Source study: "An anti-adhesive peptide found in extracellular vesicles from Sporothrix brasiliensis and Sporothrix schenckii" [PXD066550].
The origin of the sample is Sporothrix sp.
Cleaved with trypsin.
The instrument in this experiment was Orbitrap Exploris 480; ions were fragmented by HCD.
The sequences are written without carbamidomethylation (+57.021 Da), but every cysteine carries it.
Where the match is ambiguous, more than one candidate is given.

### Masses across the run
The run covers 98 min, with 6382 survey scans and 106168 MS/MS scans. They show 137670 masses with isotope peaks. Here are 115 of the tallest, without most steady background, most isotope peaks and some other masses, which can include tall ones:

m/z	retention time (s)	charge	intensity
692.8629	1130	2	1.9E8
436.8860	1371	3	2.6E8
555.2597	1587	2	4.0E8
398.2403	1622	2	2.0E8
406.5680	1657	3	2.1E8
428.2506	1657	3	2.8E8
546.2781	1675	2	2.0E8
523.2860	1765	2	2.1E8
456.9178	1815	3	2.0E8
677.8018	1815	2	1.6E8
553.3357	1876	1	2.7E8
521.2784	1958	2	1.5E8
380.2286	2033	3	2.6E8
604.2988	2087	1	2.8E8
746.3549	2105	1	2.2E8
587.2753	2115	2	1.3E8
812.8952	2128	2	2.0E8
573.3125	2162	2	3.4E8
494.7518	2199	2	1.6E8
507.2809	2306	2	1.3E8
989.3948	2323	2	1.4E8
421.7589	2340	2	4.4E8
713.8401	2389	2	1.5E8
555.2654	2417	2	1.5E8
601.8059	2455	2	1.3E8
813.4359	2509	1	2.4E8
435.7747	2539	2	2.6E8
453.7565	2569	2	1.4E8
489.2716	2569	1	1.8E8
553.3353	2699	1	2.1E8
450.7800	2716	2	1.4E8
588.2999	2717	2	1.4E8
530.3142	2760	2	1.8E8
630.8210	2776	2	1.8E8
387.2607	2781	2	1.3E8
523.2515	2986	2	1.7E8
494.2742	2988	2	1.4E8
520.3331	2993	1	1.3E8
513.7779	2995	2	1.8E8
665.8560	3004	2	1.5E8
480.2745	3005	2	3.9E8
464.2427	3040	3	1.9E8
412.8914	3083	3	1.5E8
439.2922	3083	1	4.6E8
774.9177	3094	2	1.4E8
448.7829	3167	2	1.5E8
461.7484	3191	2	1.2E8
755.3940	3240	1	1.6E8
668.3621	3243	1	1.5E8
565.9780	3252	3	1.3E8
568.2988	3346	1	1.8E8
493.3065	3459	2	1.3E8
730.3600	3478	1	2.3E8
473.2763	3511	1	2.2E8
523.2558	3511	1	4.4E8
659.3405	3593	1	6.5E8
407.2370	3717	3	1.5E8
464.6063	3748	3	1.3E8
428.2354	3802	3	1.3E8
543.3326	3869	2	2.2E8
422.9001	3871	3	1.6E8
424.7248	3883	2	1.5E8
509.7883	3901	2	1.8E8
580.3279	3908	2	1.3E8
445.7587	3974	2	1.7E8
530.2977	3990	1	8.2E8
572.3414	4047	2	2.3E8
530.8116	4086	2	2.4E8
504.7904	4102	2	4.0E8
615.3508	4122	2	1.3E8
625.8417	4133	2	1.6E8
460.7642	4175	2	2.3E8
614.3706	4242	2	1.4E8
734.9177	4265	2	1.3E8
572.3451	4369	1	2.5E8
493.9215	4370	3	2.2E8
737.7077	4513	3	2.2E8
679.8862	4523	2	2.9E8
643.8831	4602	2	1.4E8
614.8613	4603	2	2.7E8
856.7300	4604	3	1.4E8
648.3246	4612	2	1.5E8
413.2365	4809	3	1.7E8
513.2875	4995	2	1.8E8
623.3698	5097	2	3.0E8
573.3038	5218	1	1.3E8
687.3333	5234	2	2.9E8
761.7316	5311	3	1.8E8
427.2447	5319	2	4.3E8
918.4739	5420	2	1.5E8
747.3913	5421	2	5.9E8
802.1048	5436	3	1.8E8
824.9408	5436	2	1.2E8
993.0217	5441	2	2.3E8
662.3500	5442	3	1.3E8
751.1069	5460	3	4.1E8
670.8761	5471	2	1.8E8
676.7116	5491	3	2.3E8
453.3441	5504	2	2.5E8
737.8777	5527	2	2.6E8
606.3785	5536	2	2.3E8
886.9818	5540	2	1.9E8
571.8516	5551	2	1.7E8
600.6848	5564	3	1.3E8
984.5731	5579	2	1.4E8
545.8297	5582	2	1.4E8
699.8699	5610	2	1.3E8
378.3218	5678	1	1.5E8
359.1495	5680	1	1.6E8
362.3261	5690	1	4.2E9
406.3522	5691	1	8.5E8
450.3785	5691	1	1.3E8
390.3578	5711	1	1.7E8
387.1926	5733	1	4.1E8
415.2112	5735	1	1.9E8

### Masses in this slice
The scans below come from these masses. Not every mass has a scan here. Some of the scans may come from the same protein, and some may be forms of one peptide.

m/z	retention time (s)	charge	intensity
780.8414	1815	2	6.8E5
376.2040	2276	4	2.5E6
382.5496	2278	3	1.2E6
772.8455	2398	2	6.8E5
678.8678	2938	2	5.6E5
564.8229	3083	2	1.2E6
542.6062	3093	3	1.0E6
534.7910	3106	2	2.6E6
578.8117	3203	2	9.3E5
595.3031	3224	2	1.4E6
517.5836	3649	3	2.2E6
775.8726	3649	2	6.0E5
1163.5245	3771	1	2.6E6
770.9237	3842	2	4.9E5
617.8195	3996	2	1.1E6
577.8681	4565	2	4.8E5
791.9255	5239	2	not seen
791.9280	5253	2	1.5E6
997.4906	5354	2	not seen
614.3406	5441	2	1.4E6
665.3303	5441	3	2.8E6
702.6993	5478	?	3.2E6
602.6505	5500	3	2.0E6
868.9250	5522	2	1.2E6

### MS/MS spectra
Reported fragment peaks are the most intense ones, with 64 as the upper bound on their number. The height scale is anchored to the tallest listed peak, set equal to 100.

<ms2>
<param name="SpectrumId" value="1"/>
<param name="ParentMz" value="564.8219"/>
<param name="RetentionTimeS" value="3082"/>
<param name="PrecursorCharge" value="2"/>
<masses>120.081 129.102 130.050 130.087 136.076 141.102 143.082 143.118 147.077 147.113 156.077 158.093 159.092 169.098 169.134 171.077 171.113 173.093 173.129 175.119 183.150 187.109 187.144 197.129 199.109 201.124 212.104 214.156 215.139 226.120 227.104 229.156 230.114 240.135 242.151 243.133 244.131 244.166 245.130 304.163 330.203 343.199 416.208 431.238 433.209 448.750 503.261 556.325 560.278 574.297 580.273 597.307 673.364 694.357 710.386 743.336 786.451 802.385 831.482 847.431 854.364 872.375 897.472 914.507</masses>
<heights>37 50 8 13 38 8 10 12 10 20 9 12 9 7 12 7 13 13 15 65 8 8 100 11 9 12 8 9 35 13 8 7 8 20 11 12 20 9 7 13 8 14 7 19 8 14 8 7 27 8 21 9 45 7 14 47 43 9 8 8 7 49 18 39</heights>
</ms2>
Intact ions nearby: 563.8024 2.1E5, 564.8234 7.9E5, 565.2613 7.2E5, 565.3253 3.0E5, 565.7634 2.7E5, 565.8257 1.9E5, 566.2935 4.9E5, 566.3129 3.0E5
Peptide: TLQLLEQQR (secure, 99%)
Protein: histidine kinase (NIK1, A0ABP0BRI1, Sporothrix eucalyptigena)
Peak labels: 187.144 [a2]; 175.119 [y1]; 673.364 [y5]; 786.451 [y6]; 914.507 [y7]; 215.139 [b2]; 560.278 [y4]; 431.238 [y3]; 897.472 [y7-NH3]; 343.199 [b3]; 448.750 [y7-H2O^2]; 158.093 [y1-NH3]; 197.129 [b2-H2O]

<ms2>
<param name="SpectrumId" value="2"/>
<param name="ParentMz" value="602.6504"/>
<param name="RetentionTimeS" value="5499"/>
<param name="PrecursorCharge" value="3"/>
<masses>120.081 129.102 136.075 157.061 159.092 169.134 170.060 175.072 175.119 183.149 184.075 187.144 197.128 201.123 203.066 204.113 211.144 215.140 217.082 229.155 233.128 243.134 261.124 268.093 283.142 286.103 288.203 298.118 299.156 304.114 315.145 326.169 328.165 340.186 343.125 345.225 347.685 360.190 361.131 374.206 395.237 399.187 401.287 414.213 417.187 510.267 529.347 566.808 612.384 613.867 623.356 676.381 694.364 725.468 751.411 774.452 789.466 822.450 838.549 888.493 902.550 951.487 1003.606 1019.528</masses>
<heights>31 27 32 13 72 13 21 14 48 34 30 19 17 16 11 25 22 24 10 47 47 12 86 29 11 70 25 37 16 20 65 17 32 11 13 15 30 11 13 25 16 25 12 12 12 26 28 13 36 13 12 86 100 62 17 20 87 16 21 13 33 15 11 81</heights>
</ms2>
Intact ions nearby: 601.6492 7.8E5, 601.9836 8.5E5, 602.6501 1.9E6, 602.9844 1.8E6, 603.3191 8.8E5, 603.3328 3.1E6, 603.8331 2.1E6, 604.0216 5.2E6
Peptide: WQVPYLPLDPHDIGR (secure, 99%)
Protein: 2-isopropylmalate synthase (LEU4, A0ABP0B780, Sporothrix eucalyptigena)
Peak labels: 694.364 [y6]; 1019.528 [y9]; 159.092 [imm W]; 315.145 [b2]; 175.119 [y1]; 298.118 [b2-NH3]; 136.075 [imm Y]; 347.685 [y6^2]; 510.267 [y9^2]; 374.206 [internal PYL]; 326.169 [internal PLD]; 299.156 [y5^2]; 345.225 [y3]; 566.808 [y10^2]; 414.213 [b3]; 360.190 [internal VPY]

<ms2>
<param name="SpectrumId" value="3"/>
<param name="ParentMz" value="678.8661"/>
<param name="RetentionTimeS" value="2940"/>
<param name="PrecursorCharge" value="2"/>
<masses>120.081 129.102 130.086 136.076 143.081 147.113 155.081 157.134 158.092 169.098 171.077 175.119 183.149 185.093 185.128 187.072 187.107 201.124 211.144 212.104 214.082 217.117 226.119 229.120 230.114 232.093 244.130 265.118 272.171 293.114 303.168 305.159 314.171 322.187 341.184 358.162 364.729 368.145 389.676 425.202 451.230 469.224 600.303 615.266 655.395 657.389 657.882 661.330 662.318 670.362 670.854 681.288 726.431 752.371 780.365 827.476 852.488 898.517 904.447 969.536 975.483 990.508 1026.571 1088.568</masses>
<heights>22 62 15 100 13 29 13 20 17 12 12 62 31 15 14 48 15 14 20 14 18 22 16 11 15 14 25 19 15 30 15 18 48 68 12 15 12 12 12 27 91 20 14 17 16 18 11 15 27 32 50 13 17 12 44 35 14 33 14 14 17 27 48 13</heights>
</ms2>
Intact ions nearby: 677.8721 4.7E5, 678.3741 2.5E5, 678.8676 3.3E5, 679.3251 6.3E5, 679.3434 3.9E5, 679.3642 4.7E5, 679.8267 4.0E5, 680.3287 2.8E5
Peptide: SSGVGAATAAAAAVPR (secure, 99%)
Protein: Mitotic fidelity of chromosome transmission-related protein (MIF2, A0ABP0AX89, Sporothrix eucalyptigena)
Peak labels: 175.119 [y1]; 1026.571 [y12]; 827.476 [y9]; 898.517 [y10]; 670.362 [parent-NH3^2]; 244.130 [internal SGV]; 214.082 [b3-H2O]; 158.092 [y1-NH3]; 726.431 [y8]; 226.119 [internal SGV-H2O]; 655.395 [y7]; 272.171 [y2]; 969.536 [y11]; 232.093 [b3]

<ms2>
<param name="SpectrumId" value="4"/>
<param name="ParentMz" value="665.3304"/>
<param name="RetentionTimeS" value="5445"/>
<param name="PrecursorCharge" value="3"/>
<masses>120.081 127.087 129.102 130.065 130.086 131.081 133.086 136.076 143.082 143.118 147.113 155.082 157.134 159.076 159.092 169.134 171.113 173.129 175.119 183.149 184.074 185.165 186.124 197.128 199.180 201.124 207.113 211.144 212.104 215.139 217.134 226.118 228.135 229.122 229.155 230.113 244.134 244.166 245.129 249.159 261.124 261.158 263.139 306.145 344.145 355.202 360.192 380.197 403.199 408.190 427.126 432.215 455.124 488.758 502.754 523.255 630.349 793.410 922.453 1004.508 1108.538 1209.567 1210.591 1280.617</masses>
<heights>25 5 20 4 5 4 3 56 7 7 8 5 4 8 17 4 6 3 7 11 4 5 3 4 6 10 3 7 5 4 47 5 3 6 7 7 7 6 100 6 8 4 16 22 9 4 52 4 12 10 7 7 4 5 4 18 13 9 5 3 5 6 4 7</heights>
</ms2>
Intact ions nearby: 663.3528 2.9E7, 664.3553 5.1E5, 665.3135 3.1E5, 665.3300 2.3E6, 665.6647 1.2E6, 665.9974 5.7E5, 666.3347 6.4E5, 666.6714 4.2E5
Peptide: TGLDDLVATWEYPEKEK (secure, 98%)
Protein: Cytosolic factor, phosphatidylinositol/phosphatidylcholine transfer protein (SEC14, A0ABP0BPU6, Sporothrix eucalyptigena)
Peak labels: 136.076 [imm Y]; 129.102 [y1-H2O]; 159.092 [imm W]; 630.349 [y5]; 793.410 [y6]; 344.145 [internal LDD]; 147.113 [y1]; 159.076 [b2]; 1280.617 [y10]; 244.166 [a3]; 922.453 [y7]; 1108.538 [y8]; 130.086 [y1-NH3]; 131.081 [a2]

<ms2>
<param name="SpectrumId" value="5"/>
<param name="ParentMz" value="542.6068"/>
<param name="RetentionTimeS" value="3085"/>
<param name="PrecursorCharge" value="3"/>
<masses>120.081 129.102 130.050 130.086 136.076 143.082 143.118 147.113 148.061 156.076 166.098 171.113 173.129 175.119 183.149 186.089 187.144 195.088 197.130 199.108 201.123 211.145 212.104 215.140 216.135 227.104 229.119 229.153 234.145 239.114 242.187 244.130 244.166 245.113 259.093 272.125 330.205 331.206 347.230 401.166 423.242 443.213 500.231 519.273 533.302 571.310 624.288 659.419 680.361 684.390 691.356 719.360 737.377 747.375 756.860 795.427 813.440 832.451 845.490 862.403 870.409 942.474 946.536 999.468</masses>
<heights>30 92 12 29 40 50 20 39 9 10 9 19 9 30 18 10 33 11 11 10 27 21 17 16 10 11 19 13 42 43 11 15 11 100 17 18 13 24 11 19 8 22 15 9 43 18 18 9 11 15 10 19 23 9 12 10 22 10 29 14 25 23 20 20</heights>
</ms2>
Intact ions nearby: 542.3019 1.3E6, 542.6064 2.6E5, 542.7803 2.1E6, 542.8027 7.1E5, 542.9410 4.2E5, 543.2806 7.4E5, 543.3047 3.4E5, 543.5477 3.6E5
Peptide: LGGQATVHDVEGTWR (probable, 90%)
Protein: histidine kinase (NIK1, A0ABP0BRI1, Sporothrix eucalyptigena)
Peak labels: 175.119 [y1]; 143.118 [a2]; 999.468 [y8]; 719.360 [y13-H2O^2]; 171.113 [b2]; 500.231 [y8^2]; 862.403 [y7]; 756.860 [y14^2]; 519.273 [y4]; 747.375 [y6]

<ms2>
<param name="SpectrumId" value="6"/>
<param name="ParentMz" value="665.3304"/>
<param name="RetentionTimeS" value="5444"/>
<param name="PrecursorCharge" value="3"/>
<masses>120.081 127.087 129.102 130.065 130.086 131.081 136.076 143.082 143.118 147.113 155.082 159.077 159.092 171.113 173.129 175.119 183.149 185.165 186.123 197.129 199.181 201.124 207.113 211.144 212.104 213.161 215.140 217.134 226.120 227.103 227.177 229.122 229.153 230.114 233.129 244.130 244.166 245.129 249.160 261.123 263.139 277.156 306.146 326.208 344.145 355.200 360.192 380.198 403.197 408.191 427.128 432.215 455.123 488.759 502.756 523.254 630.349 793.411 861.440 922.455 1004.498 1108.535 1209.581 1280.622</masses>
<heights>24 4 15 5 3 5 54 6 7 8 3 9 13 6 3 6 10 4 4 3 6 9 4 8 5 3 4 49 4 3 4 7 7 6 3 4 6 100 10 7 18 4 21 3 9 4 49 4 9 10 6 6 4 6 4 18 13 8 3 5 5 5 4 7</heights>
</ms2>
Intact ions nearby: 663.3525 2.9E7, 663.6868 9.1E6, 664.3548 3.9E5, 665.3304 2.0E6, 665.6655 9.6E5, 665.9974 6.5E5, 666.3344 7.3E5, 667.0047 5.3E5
The same precursor as scan 4 and at about the same time. Shared peaks include scan 4's b2, y1, y5, y6, y7, y8 and y10.
Peptide: TGLDDLVATWEYPEKEK (secure, 99%)
Protein: Cytosolic factor, phosphatidylinositol/phosphatidylcholine transfer protein (SEC14, A0ABP0BPU6, Sporothrix eucalyptigena)
Peak labels: 136.076 [imm Y]; 129.102 [y1-H2O]; 159.092 [imm W]; 630.349 [y5]; 344.145 [internal LDD]; 159.077 [b2]; 147.113 [y1]; 793.411 [y6]; 1280.622 [y10]; 244.166 [a3]; 1108.535 [y8]; 131.081 [a2]; 922.455 [y7]; 1209.581 [y9]; 355.200 [internal PEK]; 130.086 [y1-NH3]

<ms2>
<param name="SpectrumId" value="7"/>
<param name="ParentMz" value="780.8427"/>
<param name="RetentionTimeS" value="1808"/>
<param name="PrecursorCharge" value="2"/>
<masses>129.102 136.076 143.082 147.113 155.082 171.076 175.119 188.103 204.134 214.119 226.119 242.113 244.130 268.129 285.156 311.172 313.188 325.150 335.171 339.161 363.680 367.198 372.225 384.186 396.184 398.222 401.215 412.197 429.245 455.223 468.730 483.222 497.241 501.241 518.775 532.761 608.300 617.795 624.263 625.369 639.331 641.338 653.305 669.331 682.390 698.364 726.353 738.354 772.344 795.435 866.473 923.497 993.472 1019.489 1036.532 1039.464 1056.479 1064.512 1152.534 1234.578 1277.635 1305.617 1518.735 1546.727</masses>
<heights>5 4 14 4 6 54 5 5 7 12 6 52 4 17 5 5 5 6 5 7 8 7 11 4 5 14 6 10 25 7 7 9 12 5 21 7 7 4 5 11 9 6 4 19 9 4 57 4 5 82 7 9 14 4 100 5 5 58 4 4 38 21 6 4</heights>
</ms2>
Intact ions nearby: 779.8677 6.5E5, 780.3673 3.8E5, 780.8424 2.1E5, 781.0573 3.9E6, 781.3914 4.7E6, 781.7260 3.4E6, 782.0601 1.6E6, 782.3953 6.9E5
Peptide: QASAM(ox)SQNYYPER (probable, 90%)
Protein: Cytosolic factor, phosphatidylinositol/phosphatidylcholine transfer protein (SEC14, A0ABP0BPU6, Sporothrix eucalyptigena)
Peak labels: 412.197 [y6-H2O^2]; 401.215 [y3]; 175.119 [y1]; 1056.479 [y8]; 1039.464 [y8-NH3]; 136.076 [imm Y]; 384.186 [y3-NH3]

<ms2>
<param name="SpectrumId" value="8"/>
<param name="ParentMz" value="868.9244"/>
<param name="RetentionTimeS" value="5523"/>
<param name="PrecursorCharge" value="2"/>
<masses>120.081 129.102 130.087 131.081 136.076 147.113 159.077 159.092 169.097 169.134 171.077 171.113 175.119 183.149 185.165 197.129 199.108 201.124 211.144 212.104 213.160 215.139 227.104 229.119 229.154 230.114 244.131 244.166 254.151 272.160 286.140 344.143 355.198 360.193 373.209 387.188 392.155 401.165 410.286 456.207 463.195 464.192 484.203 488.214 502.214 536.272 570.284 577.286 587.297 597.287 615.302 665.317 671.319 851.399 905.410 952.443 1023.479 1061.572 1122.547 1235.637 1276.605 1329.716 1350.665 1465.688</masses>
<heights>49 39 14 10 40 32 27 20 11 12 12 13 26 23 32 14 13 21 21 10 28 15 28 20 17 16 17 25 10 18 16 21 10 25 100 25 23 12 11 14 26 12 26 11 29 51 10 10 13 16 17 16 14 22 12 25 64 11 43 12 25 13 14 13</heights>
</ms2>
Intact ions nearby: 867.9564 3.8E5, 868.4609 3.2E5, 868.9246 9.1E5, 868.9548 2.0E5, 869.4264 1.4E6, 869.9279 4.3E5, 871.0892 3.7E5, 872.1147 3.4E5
Against scan 4, the neutral mass is about 257.14 Da lighter. The peaks in common include that scan's b2 and y1. Shifted by that mass: scan 4's y5 to 373.209 (y3 here), y6 to 536.272 (y4 here), y7 to 665.317 (y5 here), y8 to 851.399 (y6 here), y10 to 1023.479 (y8 here).
Peptide: TGLDDLVATWEYPEK (secure, 99%)
Protein: Cytosolic factor, phosphatidylinositol/phosphatidylcholine transfer protein (SEC14, A0ABP0BPU6, Sporothrix eucalyptigena)
Peak labels: 373.209 [y3]; 1023.479 [y8]; 536.272 [y4]; 1122.547 [y9]; 136.076 [imm Y]; 129.102 [y1-H2O]; 147.113 [y1]; 185.165 [internal LV-CO]; 502.214 [b5]; 227.104 [internal PE]; 213.160 [internal LV]; 159.077 [b2]; 484.203 [b5-H2O]; 387.188 [b4]; 244.166 [a3]; 952.443 [y7]; 851.399 [y6]; 201.124 [internal LD-CO]; 344.143 [internal LDD]; 159.092 [imm W]; 229.119 [internal LD]; 272.160 [b3]; 615.302 [b6]; 665.317 [y5]; 597.287 [b6-H2O]; 286.140 [internal GLD]; 130.087 [y1-NH3]; 1350.665 [y11]; 171.113 [internal GL]; 1465.688 [y12]; 199.108 [internal PE-CO]; 401.165 [internal GLDD]; 1235.637 [y10]; 488.214 [internal ATWE]; 355.198 [y3-H2O]; 131.081 [a2]; 254.151 [b3-H2O]

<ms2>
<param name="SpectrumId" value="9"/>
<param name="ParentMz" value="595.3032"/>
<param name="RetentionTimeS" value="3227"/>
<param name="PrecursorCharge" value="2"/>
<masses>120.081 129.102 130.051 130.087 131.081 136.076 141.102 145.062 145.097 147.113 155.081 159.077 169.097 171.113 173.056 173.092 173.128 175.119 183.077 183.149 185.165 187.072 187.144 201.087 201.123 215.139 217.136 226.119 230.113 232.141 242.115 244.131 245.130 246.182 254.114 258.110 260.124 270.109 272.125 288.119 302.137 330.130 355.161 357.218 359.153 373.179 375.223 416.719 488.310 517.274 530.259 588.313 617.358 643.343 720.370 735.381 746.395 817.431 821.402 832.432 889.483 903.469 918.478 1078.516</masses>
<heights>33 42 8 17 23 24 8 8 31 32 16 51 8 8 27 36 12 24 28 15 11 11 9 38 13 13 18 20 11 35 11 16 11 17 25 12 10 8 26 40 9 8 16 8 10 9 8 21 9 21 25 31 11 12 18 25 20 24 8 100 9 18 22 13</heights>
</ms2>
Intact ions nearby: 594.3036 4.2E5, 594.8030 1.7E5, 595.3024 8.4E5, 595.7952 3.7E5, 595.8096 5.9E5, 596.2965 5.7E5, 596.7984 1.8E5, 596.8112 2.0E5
Peptide: (ac)-ASATAEELEVK (secure, 99%)
Protein: NTF2 domain-containing protein (SEUCBS140593_003674, A0ABP0BGS7, Sporothrix eucalyptigena)
Peak labels: 129.102 [y1-H2O]; 201.087 [b2]; 173.092 [a2]; 147.113 [y1]; 183.077 [b2-H2O]; 272.125 [b3]; 530.259 [y10-NH3^2]; 254.114 [b3-H2O]; 817.431 [y7]; 918.478 [y8]; 746.395 [y6]; 130.087 [y1-NH3]; 246.182 [y2]; 244.131 [a3]; 355.161 [b4-H2O]; 617.358 [y5]; 242.115 [internal SAT-H2O]; 260.124 [internal SAT]; 488.310 [y4]; 302.137 [internal TAE]; 330.130 [internal AEE]; 375.223 [y3]; 357.218 [y3-H2O]

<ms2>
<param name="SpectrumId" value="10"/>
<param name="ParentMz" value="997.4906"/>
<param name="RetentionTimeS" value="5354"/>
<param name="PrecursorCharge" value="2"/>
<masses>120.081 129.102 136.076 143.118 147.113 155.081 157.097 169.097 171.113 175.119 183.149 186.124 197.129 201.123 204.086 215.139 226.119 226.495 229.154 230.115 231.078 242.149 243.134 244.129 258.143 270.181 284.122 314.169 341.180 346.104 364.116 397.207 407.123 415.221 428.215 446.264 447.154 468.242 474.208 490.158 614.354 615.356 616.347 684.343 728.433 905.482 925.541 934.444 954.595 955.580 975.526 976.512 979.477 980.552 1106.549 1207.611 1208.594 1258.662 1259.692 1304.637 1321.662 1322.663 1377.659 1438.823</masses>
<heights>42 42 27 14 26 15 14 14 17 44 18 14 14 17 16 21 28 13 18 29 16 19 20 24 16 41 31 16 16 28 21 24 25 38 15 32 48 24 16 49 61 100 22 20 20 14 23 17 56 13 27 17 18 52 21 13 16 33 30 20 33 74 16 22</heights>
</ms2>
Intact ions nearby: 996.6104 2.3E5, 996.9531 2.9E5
Peptide: DLTENVNTMASNLTSQVR via the M+1 peak (favoured, 70%)
Protein: histidine kinase (NIK1, A0ABP0BRI1, Sporothrix eucalyptigena), if the peptide is right
Peak labels: 1322.663 [y12 isotope]; 175.119 [y1]; 1321.662 [y12]; 975.526 [y9]; 1106.549 [y10]; 1304.637 [y12-NH3]; 201.123 [a2]; 1207.611 [y11]

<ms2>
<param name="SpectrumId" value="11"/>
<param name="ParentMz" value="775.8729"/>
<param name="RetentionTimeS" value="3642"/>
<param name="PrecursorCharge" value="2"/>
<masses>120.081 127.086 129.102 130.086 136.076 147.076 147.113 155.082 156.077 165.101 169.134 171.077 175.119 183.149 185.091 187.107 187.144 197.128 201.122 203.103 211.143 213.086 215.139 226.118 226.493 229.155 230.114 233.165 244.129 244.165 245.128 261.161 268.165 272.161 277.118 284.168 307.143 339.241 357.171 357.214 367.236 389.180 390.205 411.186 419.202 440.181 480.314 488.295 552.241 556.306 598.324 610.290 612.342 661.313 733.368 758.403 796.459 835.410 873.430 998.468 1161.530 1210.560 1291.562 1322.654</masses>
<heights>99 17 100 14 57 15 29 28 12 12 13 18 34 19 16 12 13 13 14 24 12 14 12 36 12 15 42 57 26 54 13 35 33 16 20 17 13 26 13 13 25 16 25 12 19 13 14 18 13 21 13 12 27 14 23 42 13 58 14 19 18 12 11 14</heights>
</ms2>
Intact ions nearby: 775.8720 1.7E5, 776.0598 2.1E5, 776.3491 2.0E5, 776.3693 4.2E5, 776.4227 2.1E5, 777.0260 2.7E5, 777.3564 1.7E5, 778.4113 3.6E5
Peptide: IFEYYPQYYHK (secure, 99%)
Protein: Cytosolic factor, phosphatidylinositol/phosphatidylcholine transfer protein (SEC14, A0ABP0BPU6, Sporothrix eucalyptigena)
Peak labels: 129.102 [y1-H2O]; 120.081 [imm F]; 835.410 [y6]; 233.165 [a2]; 136.076 [imm Y]; 261.161 [b2]; 147.113 [y1]; 390.205 [b3]; 998.468 [y7]; 1161.530 [y8]; 284.168 [y2]; 389.180 [internal YPQ]; 130.086 [y1-NH3]; 552.241 [internal YYPQ]; 440.181 [internal FEY]; 610.290 [y4]

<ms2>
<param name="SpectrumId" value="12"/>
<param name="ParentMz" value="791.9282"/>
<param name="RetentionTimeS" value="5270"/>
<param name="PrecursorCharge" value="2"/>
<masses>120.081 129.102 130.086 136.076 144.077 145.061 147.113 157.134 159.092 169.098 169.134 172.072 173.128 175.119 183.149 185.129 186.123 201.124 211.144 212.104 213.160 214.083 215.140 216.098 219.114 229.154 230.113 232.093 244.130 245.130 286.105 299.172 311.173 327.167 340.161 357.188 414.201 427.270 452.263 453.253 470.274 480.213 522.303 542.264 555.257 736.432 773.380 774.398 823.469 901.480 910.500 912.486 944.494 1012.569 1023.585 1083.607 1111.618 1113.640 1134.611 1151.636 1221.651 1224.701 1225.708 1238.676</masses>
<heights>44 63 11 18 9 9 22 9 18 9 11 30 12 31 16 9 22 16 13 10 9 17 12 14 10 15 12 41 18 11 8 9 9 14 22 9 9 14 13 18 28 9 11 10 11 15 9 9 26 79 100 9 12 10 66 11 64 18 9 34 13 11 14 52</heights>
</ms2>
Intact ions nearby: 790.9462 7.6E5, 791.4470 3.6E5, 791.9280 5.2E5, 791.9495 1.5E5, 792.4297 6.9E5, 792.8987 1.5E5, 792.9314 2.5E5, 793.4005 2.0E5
Peptide: SGSLSQLSSTLTFVR (secure, 99%)
Protein: Protein YIP (SEUCBS140593_010584, A0ABP0D508, Sporothrix eucalyptigena)
Peak labels: 910.500 [y8]; 1023.585 [y9]; 1238.676 [y11]; 120.081 [imm F]; 232.093 [b3]; 1151.636 [y10]; 175.119 [y1]; 823.469 [y7]; 214.083 [b3-H2O]; 736.432 [y6]; 327.167 [b4-H2O]; 1221.651 [y11-NH3]; 522.303 [y4]; 145.061 [b2]; 414.201 [b5-H2O]; 1134.611 [y10-NH3]

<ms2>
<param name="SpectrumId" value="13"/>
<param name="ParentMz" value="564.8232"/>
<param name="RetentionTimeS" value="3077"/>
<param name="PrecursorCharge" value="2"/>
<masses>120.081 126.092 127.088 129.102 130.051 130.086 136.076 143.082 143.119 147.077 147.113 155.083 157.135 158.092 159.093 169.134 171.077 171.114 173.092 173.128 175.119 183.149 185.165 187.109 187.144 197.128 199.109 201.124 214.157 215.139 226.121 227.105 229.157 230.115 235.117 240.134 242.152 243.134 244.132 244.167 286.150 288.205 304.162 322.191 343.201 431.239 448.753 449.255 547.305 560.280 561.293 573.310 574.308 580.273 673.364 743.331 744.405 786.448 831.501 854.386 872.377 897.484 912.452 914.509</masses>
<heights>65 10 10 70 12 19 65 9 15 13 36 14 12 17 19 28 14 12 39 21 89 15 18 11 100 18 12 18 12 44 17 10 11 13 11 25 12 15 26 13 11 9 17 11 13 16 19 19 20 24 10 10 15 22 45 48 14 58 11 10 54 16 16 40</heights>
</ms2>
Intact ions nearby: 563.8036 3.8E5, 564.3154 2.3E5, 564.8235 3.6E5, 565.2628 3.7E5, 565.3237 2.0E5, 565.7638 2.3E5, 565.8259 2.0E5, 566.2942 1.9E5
Same precursor as scan 1 and at about the same time. The peaks in common include that scan's b2, b3, y1, y3, y4, y5, y6 and y7.
Peptide: TLQLLEQQR (secure, 99%)
Protein: histidine kinase (NIK1, A0ABP0BRI1, Sporothrix eucalyptigena)
Peak labels: 187.144 [a2]; 175.119 [y1]; 786.448 [y6]; 673.364 [y5]; 215.139 [b2]; 914.509 [y7]; 560.280 [y4]; 449.255 [y7-H2O^2 isotope]; 448.753 [y7-H2O^2]; 197.128 [b2-H2O]; 158.092 [y1-NH3]; 431.239 [y3]; 897.484 [y7-NH3]; 343.201 [b3]; 286.150 [y2-NH3]

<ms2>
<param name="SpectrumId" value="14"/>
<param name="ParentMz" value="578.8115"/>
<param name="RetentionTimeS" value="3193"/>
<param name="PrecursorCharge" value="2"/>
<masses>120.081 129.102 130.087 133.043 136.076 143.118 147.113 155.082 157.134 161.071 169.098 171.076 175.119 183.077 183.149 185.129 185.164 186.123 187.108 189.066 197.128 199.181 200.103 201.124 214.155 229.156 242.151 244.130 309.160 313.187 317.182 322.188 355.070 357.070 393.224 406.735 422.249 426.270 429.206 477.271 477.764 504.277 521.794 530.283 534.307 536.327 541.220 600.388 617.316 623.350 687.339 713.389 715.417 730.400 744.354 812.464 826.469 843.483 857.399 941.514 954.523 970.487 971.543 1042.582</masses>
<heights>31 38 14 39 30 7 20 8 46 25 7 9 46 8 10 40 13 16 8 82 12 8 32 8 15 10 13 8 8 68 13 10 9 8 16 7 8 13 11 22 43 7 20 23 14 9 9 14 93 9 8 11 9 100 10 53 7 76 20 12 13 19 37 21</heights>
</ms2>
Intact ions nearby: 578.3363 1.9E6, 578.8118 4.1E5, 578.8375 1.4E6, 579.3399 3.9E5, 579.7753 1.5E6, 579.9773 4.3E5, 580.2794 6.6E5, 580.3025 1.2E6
Peptide: LACPDAILQR (favoured, 80%)
Protein: NTF2 domain-containing protein (SEUCBS140593_003674, A0ABP0BGS7, Sporothrix eucalyptigena), if the peptide is right
Peak labels: 812.464 [y7]; 157.134 [a2]; 175.119 [y1]; 185.129 [b2]; 133.043 [imm C(cam)]; 600.388 [y5]; 715.417 [y6]; 406.735 [y7^2]

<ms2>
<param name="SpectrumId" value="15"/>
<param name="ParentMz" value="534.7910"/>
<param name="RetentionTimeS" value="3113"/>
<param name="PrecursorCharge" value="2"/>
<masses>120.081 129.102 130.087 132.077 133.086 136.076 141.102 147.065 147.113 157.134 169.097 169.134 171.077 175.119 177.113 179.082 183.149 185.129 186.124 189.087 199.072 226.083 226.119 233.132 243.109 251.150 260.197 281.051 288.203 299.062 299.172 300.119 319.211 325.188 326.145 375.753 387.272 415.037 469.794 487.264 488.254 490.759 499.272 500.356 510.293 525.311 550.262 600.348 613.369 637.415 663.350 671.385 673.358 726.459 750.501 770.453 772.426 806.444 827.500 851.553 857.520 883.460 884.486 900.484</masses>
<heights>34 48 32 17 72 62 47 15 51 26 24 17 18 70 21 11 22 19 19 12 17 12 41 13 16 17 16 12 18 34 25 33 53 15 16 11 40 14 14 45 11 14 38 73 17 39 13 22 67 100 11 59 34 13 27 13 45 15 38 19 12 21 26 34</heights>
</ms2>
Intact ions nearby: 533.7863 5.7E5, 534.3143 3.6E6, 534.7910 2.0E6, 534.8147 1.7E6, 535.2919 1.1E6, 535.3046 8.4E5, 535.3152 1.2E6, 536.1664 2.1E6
Peptide: APQVYSYIK (secure, 99%)
Protein: Cytosolic factor, phosphatidylinositol/phosphatidylcholine transfer protein (SEC14, A0ABP0BPU6, Sporothrix eucalyptigena)
Peak labels: 136.076 [imm Y]; 147.113 [y1]; 129.102 [y1-H2O]; 141.102 [a2]; 772.426 [y6]; 499.272 [y8^2]; 673.358 [y5]; 900.484 [y7]; 130.087 [y1-NH3]; 169.097 [b2]; 883.460 [y7-NH3]; 510.293 [y4]; 260.197 [y2]; 325.188 [internal PQV]; 490.759 [y8-NH3^2]; 488.254 [internal PQVY]

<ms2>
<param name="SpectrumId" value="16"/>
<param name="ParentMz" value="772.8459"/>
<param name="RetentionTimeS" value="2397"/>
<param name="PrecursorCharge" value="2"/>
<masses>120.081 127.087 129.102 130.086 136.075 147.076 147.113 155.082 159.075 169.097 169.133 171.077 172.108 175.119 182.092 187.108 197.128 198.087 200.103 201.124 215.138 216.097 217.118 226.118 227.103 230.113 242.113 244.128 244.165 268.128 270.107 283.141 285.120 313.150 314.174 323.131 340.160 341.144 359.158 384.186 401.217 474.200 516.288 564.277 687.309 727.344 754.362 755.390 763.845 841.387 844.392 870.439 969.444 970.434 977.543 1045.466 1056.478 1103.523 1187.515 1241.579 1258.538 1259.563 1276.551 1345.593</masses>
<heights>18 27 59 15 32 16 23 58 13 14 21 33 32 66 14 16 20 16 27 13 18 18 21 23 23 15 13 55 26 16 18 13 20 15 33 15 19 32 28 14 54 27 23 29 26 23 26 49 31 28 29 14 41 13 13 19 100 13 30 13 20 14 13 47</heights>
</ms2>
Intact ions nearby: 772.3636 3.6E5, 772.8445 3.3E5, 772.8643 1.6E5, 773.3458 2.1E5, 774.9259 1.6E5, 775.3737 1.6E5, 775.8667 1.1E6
Against scan 7, the neutral mass is about 15.99 Da lighter. The peaks in common include scan 7's y1, y3 and y8.
Peptide: QASAMSQNYYPER (secure, 99%)
Protein: Cytosolic factor, phosphatidylinositol/phosphatidylcholine transfer protein (SEC14, A0ABP0BPU6, Sporothrix eucalyptigena)
Peak labels: 1056.478 [y8]; 175.119 [y1]; 401.217 [y3]; 1345.593 [y11]; 969.444 [y7]; 172.108 [a2]; 341.144 [b4-NH3]; 136.075 [imm Y]; 763.845 [parent-H2O^2]; 1187.515 [y9]; 564.277 [y4]; 841.387 [y6]; 200.103 [b2]; 727.344 [y5]; 1258.538 [y10]; 340.160 [b4-H2O]; 270.107 [b3-NH3]; 230.113 [internal ASA]; 384.186 [y3-NH3]; 182.092 [b2-H2O]

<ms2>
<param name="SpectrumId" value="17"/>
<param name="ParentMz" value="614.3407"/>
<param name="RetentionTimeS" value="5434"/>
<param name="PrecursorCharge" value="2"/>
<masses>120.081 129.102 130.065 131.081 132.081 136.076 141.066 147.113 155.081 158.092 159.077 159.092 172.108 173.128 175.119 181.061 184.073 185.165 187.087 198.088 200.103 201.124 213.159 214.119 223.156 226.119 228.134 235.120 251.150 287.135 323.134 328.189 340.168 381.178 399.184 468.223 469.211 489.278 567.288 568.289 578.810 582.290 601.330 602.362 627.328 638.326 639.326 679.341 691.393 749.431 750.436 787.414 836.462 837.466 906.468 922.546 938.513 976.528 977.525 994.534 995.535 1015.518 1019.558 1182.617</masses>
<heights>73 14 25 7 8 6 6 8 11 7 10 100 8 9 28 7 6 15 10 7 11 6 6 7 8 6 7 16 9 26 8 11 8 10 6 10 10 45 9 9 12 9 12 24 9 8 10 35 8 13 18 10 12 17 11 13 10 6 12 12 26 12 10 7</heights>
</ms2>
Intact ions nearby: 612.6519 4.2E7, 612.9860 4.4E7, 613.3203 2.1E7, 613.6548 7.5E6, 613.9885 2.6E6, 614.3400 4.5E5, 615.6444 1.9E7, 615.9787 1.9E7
Peptide: VIDIWPDLTR (secure, 98%)
Protein: Trehalase (SEUCBS140593_003898, A0ABP0BIK7, Sporothrix eucalyptigena)
Peak labels: 159.092 [imm W]; 175.119 [y1]; 185.165 [a2]; 1015.518 [y8]; 601.330 [y5]; 328.189 [b3]; 787.414 [y6]; 158.092 [y1-NH3]; 213.159 [b2]

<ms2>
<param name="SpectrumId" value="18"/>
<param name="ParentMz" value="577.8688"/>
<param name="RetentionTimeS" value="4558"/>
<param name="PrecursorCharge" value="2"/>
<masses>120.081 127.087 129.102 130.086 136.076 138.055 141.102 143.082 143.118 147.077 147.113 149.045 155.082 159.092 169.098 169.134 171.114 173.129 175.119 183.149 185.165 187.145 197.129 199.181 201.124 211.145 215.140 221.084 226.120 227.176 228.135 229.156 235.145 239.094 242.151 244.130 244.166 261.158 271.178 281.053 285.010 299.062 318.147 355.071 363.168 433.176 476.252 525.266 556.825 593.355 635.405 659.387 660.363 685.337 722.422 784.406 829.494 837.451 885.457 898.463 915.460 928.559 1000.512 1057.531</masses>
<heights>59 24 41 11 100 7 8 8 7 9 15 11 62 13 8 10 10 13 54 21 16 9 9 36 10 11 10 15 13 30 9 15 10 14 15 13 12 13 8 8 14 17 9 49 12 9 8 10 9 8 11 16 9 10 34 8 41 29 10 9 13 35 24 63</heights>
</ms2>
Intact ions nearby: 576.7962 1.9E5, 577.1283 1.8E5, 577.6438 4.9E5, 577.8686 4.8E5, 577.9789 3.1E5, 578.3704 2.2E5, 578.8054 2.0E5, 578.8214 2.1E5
Peptide: LLVGLNTGVLR (favoured, 70%)
Protein: Vacuolar morphoproteinsis protein 6 (VAM6, A0ABP0DV85, Sporothrix epigloea), if the peptide is right
Peak labels: 175.119 [y1]; 829.494 [y8]; 199.181 [a2]; 928.559 [y9]; 227.176 [b2]; 659.387 [y6]; 271.178 [y2-NH3]

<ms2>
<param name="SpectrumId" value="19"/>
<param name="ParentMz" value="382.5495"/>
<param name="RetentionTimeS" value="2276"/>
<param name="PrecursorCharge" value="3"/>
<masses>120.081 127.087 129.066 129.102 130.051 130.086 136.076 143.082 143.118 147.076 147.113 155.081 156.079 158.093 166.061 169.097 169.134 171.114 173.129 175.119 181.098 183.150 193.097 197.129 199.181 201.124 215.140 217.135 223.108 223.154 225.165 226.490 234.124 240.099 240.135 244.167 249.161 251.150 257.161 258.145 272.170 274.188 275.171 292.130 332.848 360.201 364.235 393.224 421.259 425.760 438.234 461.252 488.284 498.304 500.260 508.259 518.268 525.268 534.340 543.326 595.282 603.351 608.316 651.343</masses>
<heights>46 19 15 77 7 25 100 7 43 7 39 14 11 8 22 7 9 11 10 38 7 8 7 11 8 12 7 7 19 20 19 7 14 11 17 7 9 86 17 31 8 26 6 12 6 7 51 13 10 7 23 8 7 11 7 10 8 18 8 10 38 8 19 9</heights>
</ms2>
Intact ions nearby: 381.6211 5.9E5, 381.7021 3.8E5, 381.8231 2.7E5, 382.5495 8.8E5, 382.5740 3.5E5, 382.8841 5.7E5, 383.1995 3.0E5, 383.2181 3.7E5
Peptide: IHILGSSYQK (secure, 99%)
Protein: Cytosolic factor, phosphatidylinositol/phosphatidylcholine transfer protein (SEC14, A0ABP0BPU6, Sporothrix eucalyptigena)
Peak labels: 136.076 [imm Y]; 251.150 [b2]; 129.102 [y1-H2O]; 364.235 [b3]; 143.118 [internal LG-CO]; 147.113 [y1]; 258.145 [y2-NH3]; 130.086 [y1-NH3]; 438.234 [y3]; 223.154 [a2]; 525.268 [y4]; 257.161 [y2-H2O]; 292.130 [internal YQ]; 171.114 [internal LG]; 421.259 [internal HILG]; 508.259 [y9-NH3^2]; 534.340 [b5]; 275.171 [y2]

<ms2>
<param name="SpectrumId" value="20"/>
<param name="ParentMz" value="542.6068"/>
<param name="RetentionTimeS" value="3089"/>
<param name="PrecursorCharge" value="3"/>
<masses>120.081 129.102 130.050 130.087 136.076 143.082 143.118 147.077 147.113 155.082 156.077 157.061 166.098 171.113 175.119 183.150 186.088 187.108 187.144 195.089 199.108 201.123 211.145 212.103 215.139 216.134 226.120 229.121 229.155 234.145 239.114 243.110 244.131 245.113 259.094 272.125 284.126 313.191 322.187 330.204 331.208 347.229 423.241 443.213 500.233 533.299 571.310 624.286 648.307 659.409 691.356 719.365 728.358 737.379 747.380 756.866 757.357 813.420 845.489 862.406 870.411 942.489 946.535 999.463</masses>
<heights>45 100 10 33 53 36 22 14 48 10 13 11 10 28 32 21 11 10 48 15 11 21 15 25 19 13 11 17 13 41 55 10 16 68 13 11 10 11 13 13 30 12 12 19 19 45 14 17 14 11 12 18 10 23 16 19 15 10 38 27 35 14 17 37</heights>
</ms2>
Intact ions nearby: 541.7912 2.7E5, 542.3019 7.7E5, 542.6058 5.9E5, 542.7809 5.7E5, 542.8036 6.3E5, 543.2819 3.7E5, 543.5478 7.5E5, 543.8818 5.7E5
Same precursor as scan 5 and at about the same time. The peaks in common include scan 5's b2, y1, y6, y7, y8, y8^2 and y14^2.
Peptide: LGGQATVHDVEGTWR (secure, 99%)
Protein: histidine kinase (NIK1, A0ABP0BRI1, Sporothrix eucalyptigena)
Peak labels: 999.463 [y8]; 175.119 [y1]; 171.113 [b2]; 862.406 [y7]; 143.118 [a2]; 500.233 [y8^2]; 756.866 [y14^2]; 747.380 [y6]; 648.307 [y5]; 728.358 [y13^2]

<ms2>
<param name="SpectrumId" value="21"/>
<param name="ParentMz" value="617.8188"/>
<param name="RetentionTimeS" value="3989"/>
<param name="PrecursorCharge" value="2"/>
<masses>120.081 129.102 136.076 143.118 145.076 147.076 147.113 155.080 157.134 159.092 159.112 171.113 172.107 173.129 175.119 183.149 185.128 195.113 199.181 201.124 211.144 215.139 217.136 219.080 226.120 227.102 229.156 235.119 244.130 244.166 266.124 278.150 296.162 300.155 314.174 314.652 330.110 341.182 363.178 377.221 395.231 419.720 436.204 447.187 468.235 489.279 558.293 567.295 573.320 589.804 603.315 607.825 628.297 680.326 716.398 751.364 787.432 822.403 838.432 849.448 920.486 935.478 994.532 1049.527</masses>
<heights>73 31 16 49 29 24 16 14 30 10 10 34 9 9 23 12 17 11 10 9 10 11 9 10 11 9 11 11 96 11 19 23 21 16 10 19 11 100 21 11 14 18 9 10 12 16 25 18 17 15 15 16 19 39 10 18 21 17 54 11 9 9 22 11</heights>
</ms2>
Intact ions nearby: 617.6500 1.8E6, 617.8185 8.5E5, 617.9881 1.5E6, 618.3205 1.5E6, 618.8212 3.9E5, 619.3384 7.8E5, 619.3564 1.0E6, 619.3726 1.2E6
Peptide: GIELAAPFSDSK (secure, 99%)
Protein: Trehalase (SEUCBS140593_003898, A0ABP0BIK7, Sporothrix eucalyptigena)
Peak labels: 120.081 [imm F]; 143.118 [a2]; 680.326 [y6]; 171.113 [b2]; 129.102 [y1-H2O]; 296.162 [internal ELA-H2O]; 751.364 [y7]; 822.403 [y8]; 147.113 [y1]; 300.155 [b3]; 395.231 [b4-H2O]; 447.187 [internal PFSD]; 314.174 [internal ELA]; 935.478 [y9]; 436.204 [y4]

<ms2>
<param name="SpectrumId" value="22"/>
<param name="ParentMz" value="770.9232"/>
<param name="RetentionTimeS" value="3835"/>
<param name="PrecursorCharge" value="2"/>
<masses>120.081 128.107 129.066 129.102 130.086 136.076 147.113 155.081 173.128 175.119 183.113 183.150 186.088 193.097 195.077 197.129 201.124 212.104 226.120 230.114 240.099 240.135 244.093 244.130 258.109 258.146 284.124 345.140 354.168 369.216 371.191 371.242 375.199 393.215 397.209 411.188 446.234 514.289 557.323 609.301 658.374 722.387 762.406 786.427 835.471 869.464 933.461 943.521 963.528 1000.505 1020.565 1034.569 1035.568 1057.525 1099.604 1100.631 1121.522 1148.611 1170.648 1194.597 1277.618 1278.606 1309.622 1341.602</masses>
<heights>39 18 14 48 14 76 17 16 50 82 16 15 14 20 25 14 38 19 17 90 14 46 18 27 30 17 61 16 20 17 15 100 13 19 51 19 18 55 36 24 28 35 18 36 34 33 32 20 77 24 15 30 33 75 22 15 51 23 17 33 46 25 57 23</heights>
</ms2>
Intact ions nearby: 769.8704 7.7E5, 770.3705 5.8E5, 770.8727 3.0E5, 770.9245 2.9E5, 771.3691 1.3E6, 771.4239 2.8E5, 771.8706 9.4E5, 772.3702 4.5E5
Peptide: QELAGVNAQLLEQK (probable, 90%)
Protein: histidine kinase (NIK1, A0ABP0BRI1, Sporothrix eucalyptigena)
Peak labels: 230.114 [a2]; 129.102 [y1-H2O]; 258.109 [b2]; 1099.604 [y10]; 354.168 [b3-NH3]; 943.521 [y8]; 762.406 [parent-NH3^2]; 147.113 [y1]; 258.146 [y2-NH3]; 1170.648 [y11]; 371.191 [b3]; 130.086 [y1-NH3]; 240.099 [b2-H2O]
Probably co-isolated: TQDCAGAILYAAER, 2+, precursor 769.87. Ions: 175.119 [y1]; 345.140 [b3]; 375.199 [y3]; 446.234 [y4]; 609.301 [y5]; 722.387 [y6]; 835.471 [y7]; 963.528 [y9]; 1034.569 [y10]; 1194.597 [y11]; 1309.622 [y12]

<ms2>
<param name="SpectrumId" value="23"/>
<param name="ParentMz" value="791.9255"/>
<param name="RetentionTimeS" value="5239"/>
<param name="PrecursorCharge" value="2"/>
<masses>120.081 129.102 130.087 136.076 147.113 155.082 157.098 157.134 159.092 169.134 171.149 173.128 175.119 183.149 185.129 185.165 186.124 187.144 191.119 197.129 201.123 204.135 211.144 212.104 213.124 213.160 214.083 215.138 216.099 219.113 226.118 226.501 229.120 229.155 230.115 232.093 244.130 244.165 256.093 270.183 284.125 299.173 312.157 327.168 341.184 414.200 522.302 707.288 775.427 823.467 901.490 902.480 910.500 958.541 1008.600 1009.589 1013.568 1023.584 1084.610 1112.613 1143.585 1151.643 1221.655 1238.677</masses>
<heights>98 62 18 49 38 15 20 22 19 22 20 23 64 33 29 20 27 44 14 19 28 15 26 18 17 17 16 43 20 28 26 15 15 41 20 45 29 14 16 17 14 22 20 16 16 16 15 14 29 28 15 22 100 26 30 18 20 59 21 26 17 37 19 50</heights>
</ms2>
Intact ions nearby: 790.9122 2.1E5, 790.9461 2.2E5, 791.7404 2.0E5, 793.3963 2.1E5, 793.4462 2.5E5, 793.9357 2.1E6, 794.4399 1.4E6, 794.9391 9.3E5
Same precursor as scan 12. Shared peaks include scan 12's b3, y1, y4, y7, y8, y9, y10 and y11.
Peptide: SGSLSQLSSTLTFVR (secure, 99%)
Protein: Protein YIP (SEUCBS140593_010584, A0ABP0D508, Sporothrix eucalyptigena)
Peak labels: 910.500 [y8]; 120.081 [imm F]; 175.119 [y1]; 1023.584 [y9]; 1238.677 [y11]; 232.093 [b3]; 1151.643 [y10]; 823.467 [y7]; 1221.655 [y11-NH3]; 214.083 [b3-H2O]; 327.168 [b4-H2O]; 414.200 [b5-H2O]; 522.302 [y4]

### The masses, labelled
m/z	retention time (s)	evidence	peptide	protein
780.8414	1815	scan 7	QASAM(ox)SQNYYPER	SEC14
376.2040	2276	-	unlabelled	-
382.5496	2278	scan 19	IHILGSSYQK	SEC14
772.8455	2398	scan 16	QASAMSQNYYPER	SEC14
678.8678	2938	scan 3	SSGVGAATAAAAAVPR	MIF2
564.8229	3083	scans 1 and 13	TLQLLEQQR	NIK1
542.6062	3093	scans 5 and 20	LGGQATVHDVEGTWR	NIK1
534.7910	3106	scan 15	APQVYSYIK	SEC14
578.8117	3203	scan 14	LACPDAILQR (uncertain)	NTF2 domain-containing protein (A0ABP0BGS7), if the peptide is right
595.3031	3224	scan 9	(ac)-ASATAEELEVK	NTF2 domain-containing protein (A0ABP0BGS7)
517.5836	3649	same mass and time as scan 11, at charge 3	IFEYYPQYYHK	SEC14
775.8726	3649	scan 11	IFEYYPQYYHK	SEC14
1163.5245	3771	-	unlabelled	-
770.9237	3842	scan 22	QELAGVNAQLLEQK	NIK1
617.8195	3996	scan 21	GIELAAPFSDSK	Trehalase (A0ABP0BIK7)
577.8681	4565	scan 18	LLVGLNTGVLR (uncertain)	VAM6, if the peptide is right
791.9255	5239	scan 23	SGSLSQLSSTLTFVR	Protein YIP (A0ABP0D508)
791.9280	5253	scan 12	SGSLSQLSSTLTFVR	Protein YIP (A0ABP0D508)
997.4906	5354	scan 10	DLTENVNTMASNLTSQVR via the M+1 peak (uncertain)	NIK1, if the peptide is right
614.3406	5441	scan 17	VIDIWPDLTR	Trehalase (A0ABP0BIK7)
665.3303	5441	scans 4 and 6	TGLDDLVATWEYPEKEK	SEC14
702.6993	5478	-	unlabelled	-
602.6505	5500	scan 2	WQVPYLPLDPHDIGR	LEU4
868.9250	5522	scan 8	TGLDDLVATWEYPEK	SEC14

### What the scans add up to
- Scans 1, 5, 13, 20 and 22: 3 peptides of histidine kinase (NIK1, A0ABP0BRI1, Sporothrix eucalyptigena). These scans cover residues 176-189, 195-203 and 473-487 of its 1323 residues. Scan 10 may belong here too.
- Scans 4, 6, 7, 8, 11, 15, 16 and 19: 6 peptides of Cytosolic factor, phosphatidylinositol/phosphatidylcholine transfer protein (SEC14, A0ABP0BPU6, Sporothrix eucalyptigena). These scans cover residues 93-120, 194-215 and 247-256 of its 348 residues.
- Scans 17 and 21: 2 peptides of Trehalase (SEUCBS140593_003898, A0ABP0BIK7, Sporothrix eucalyptigena). These scans cover residues 59-70 and 146-155 of its 710 residues.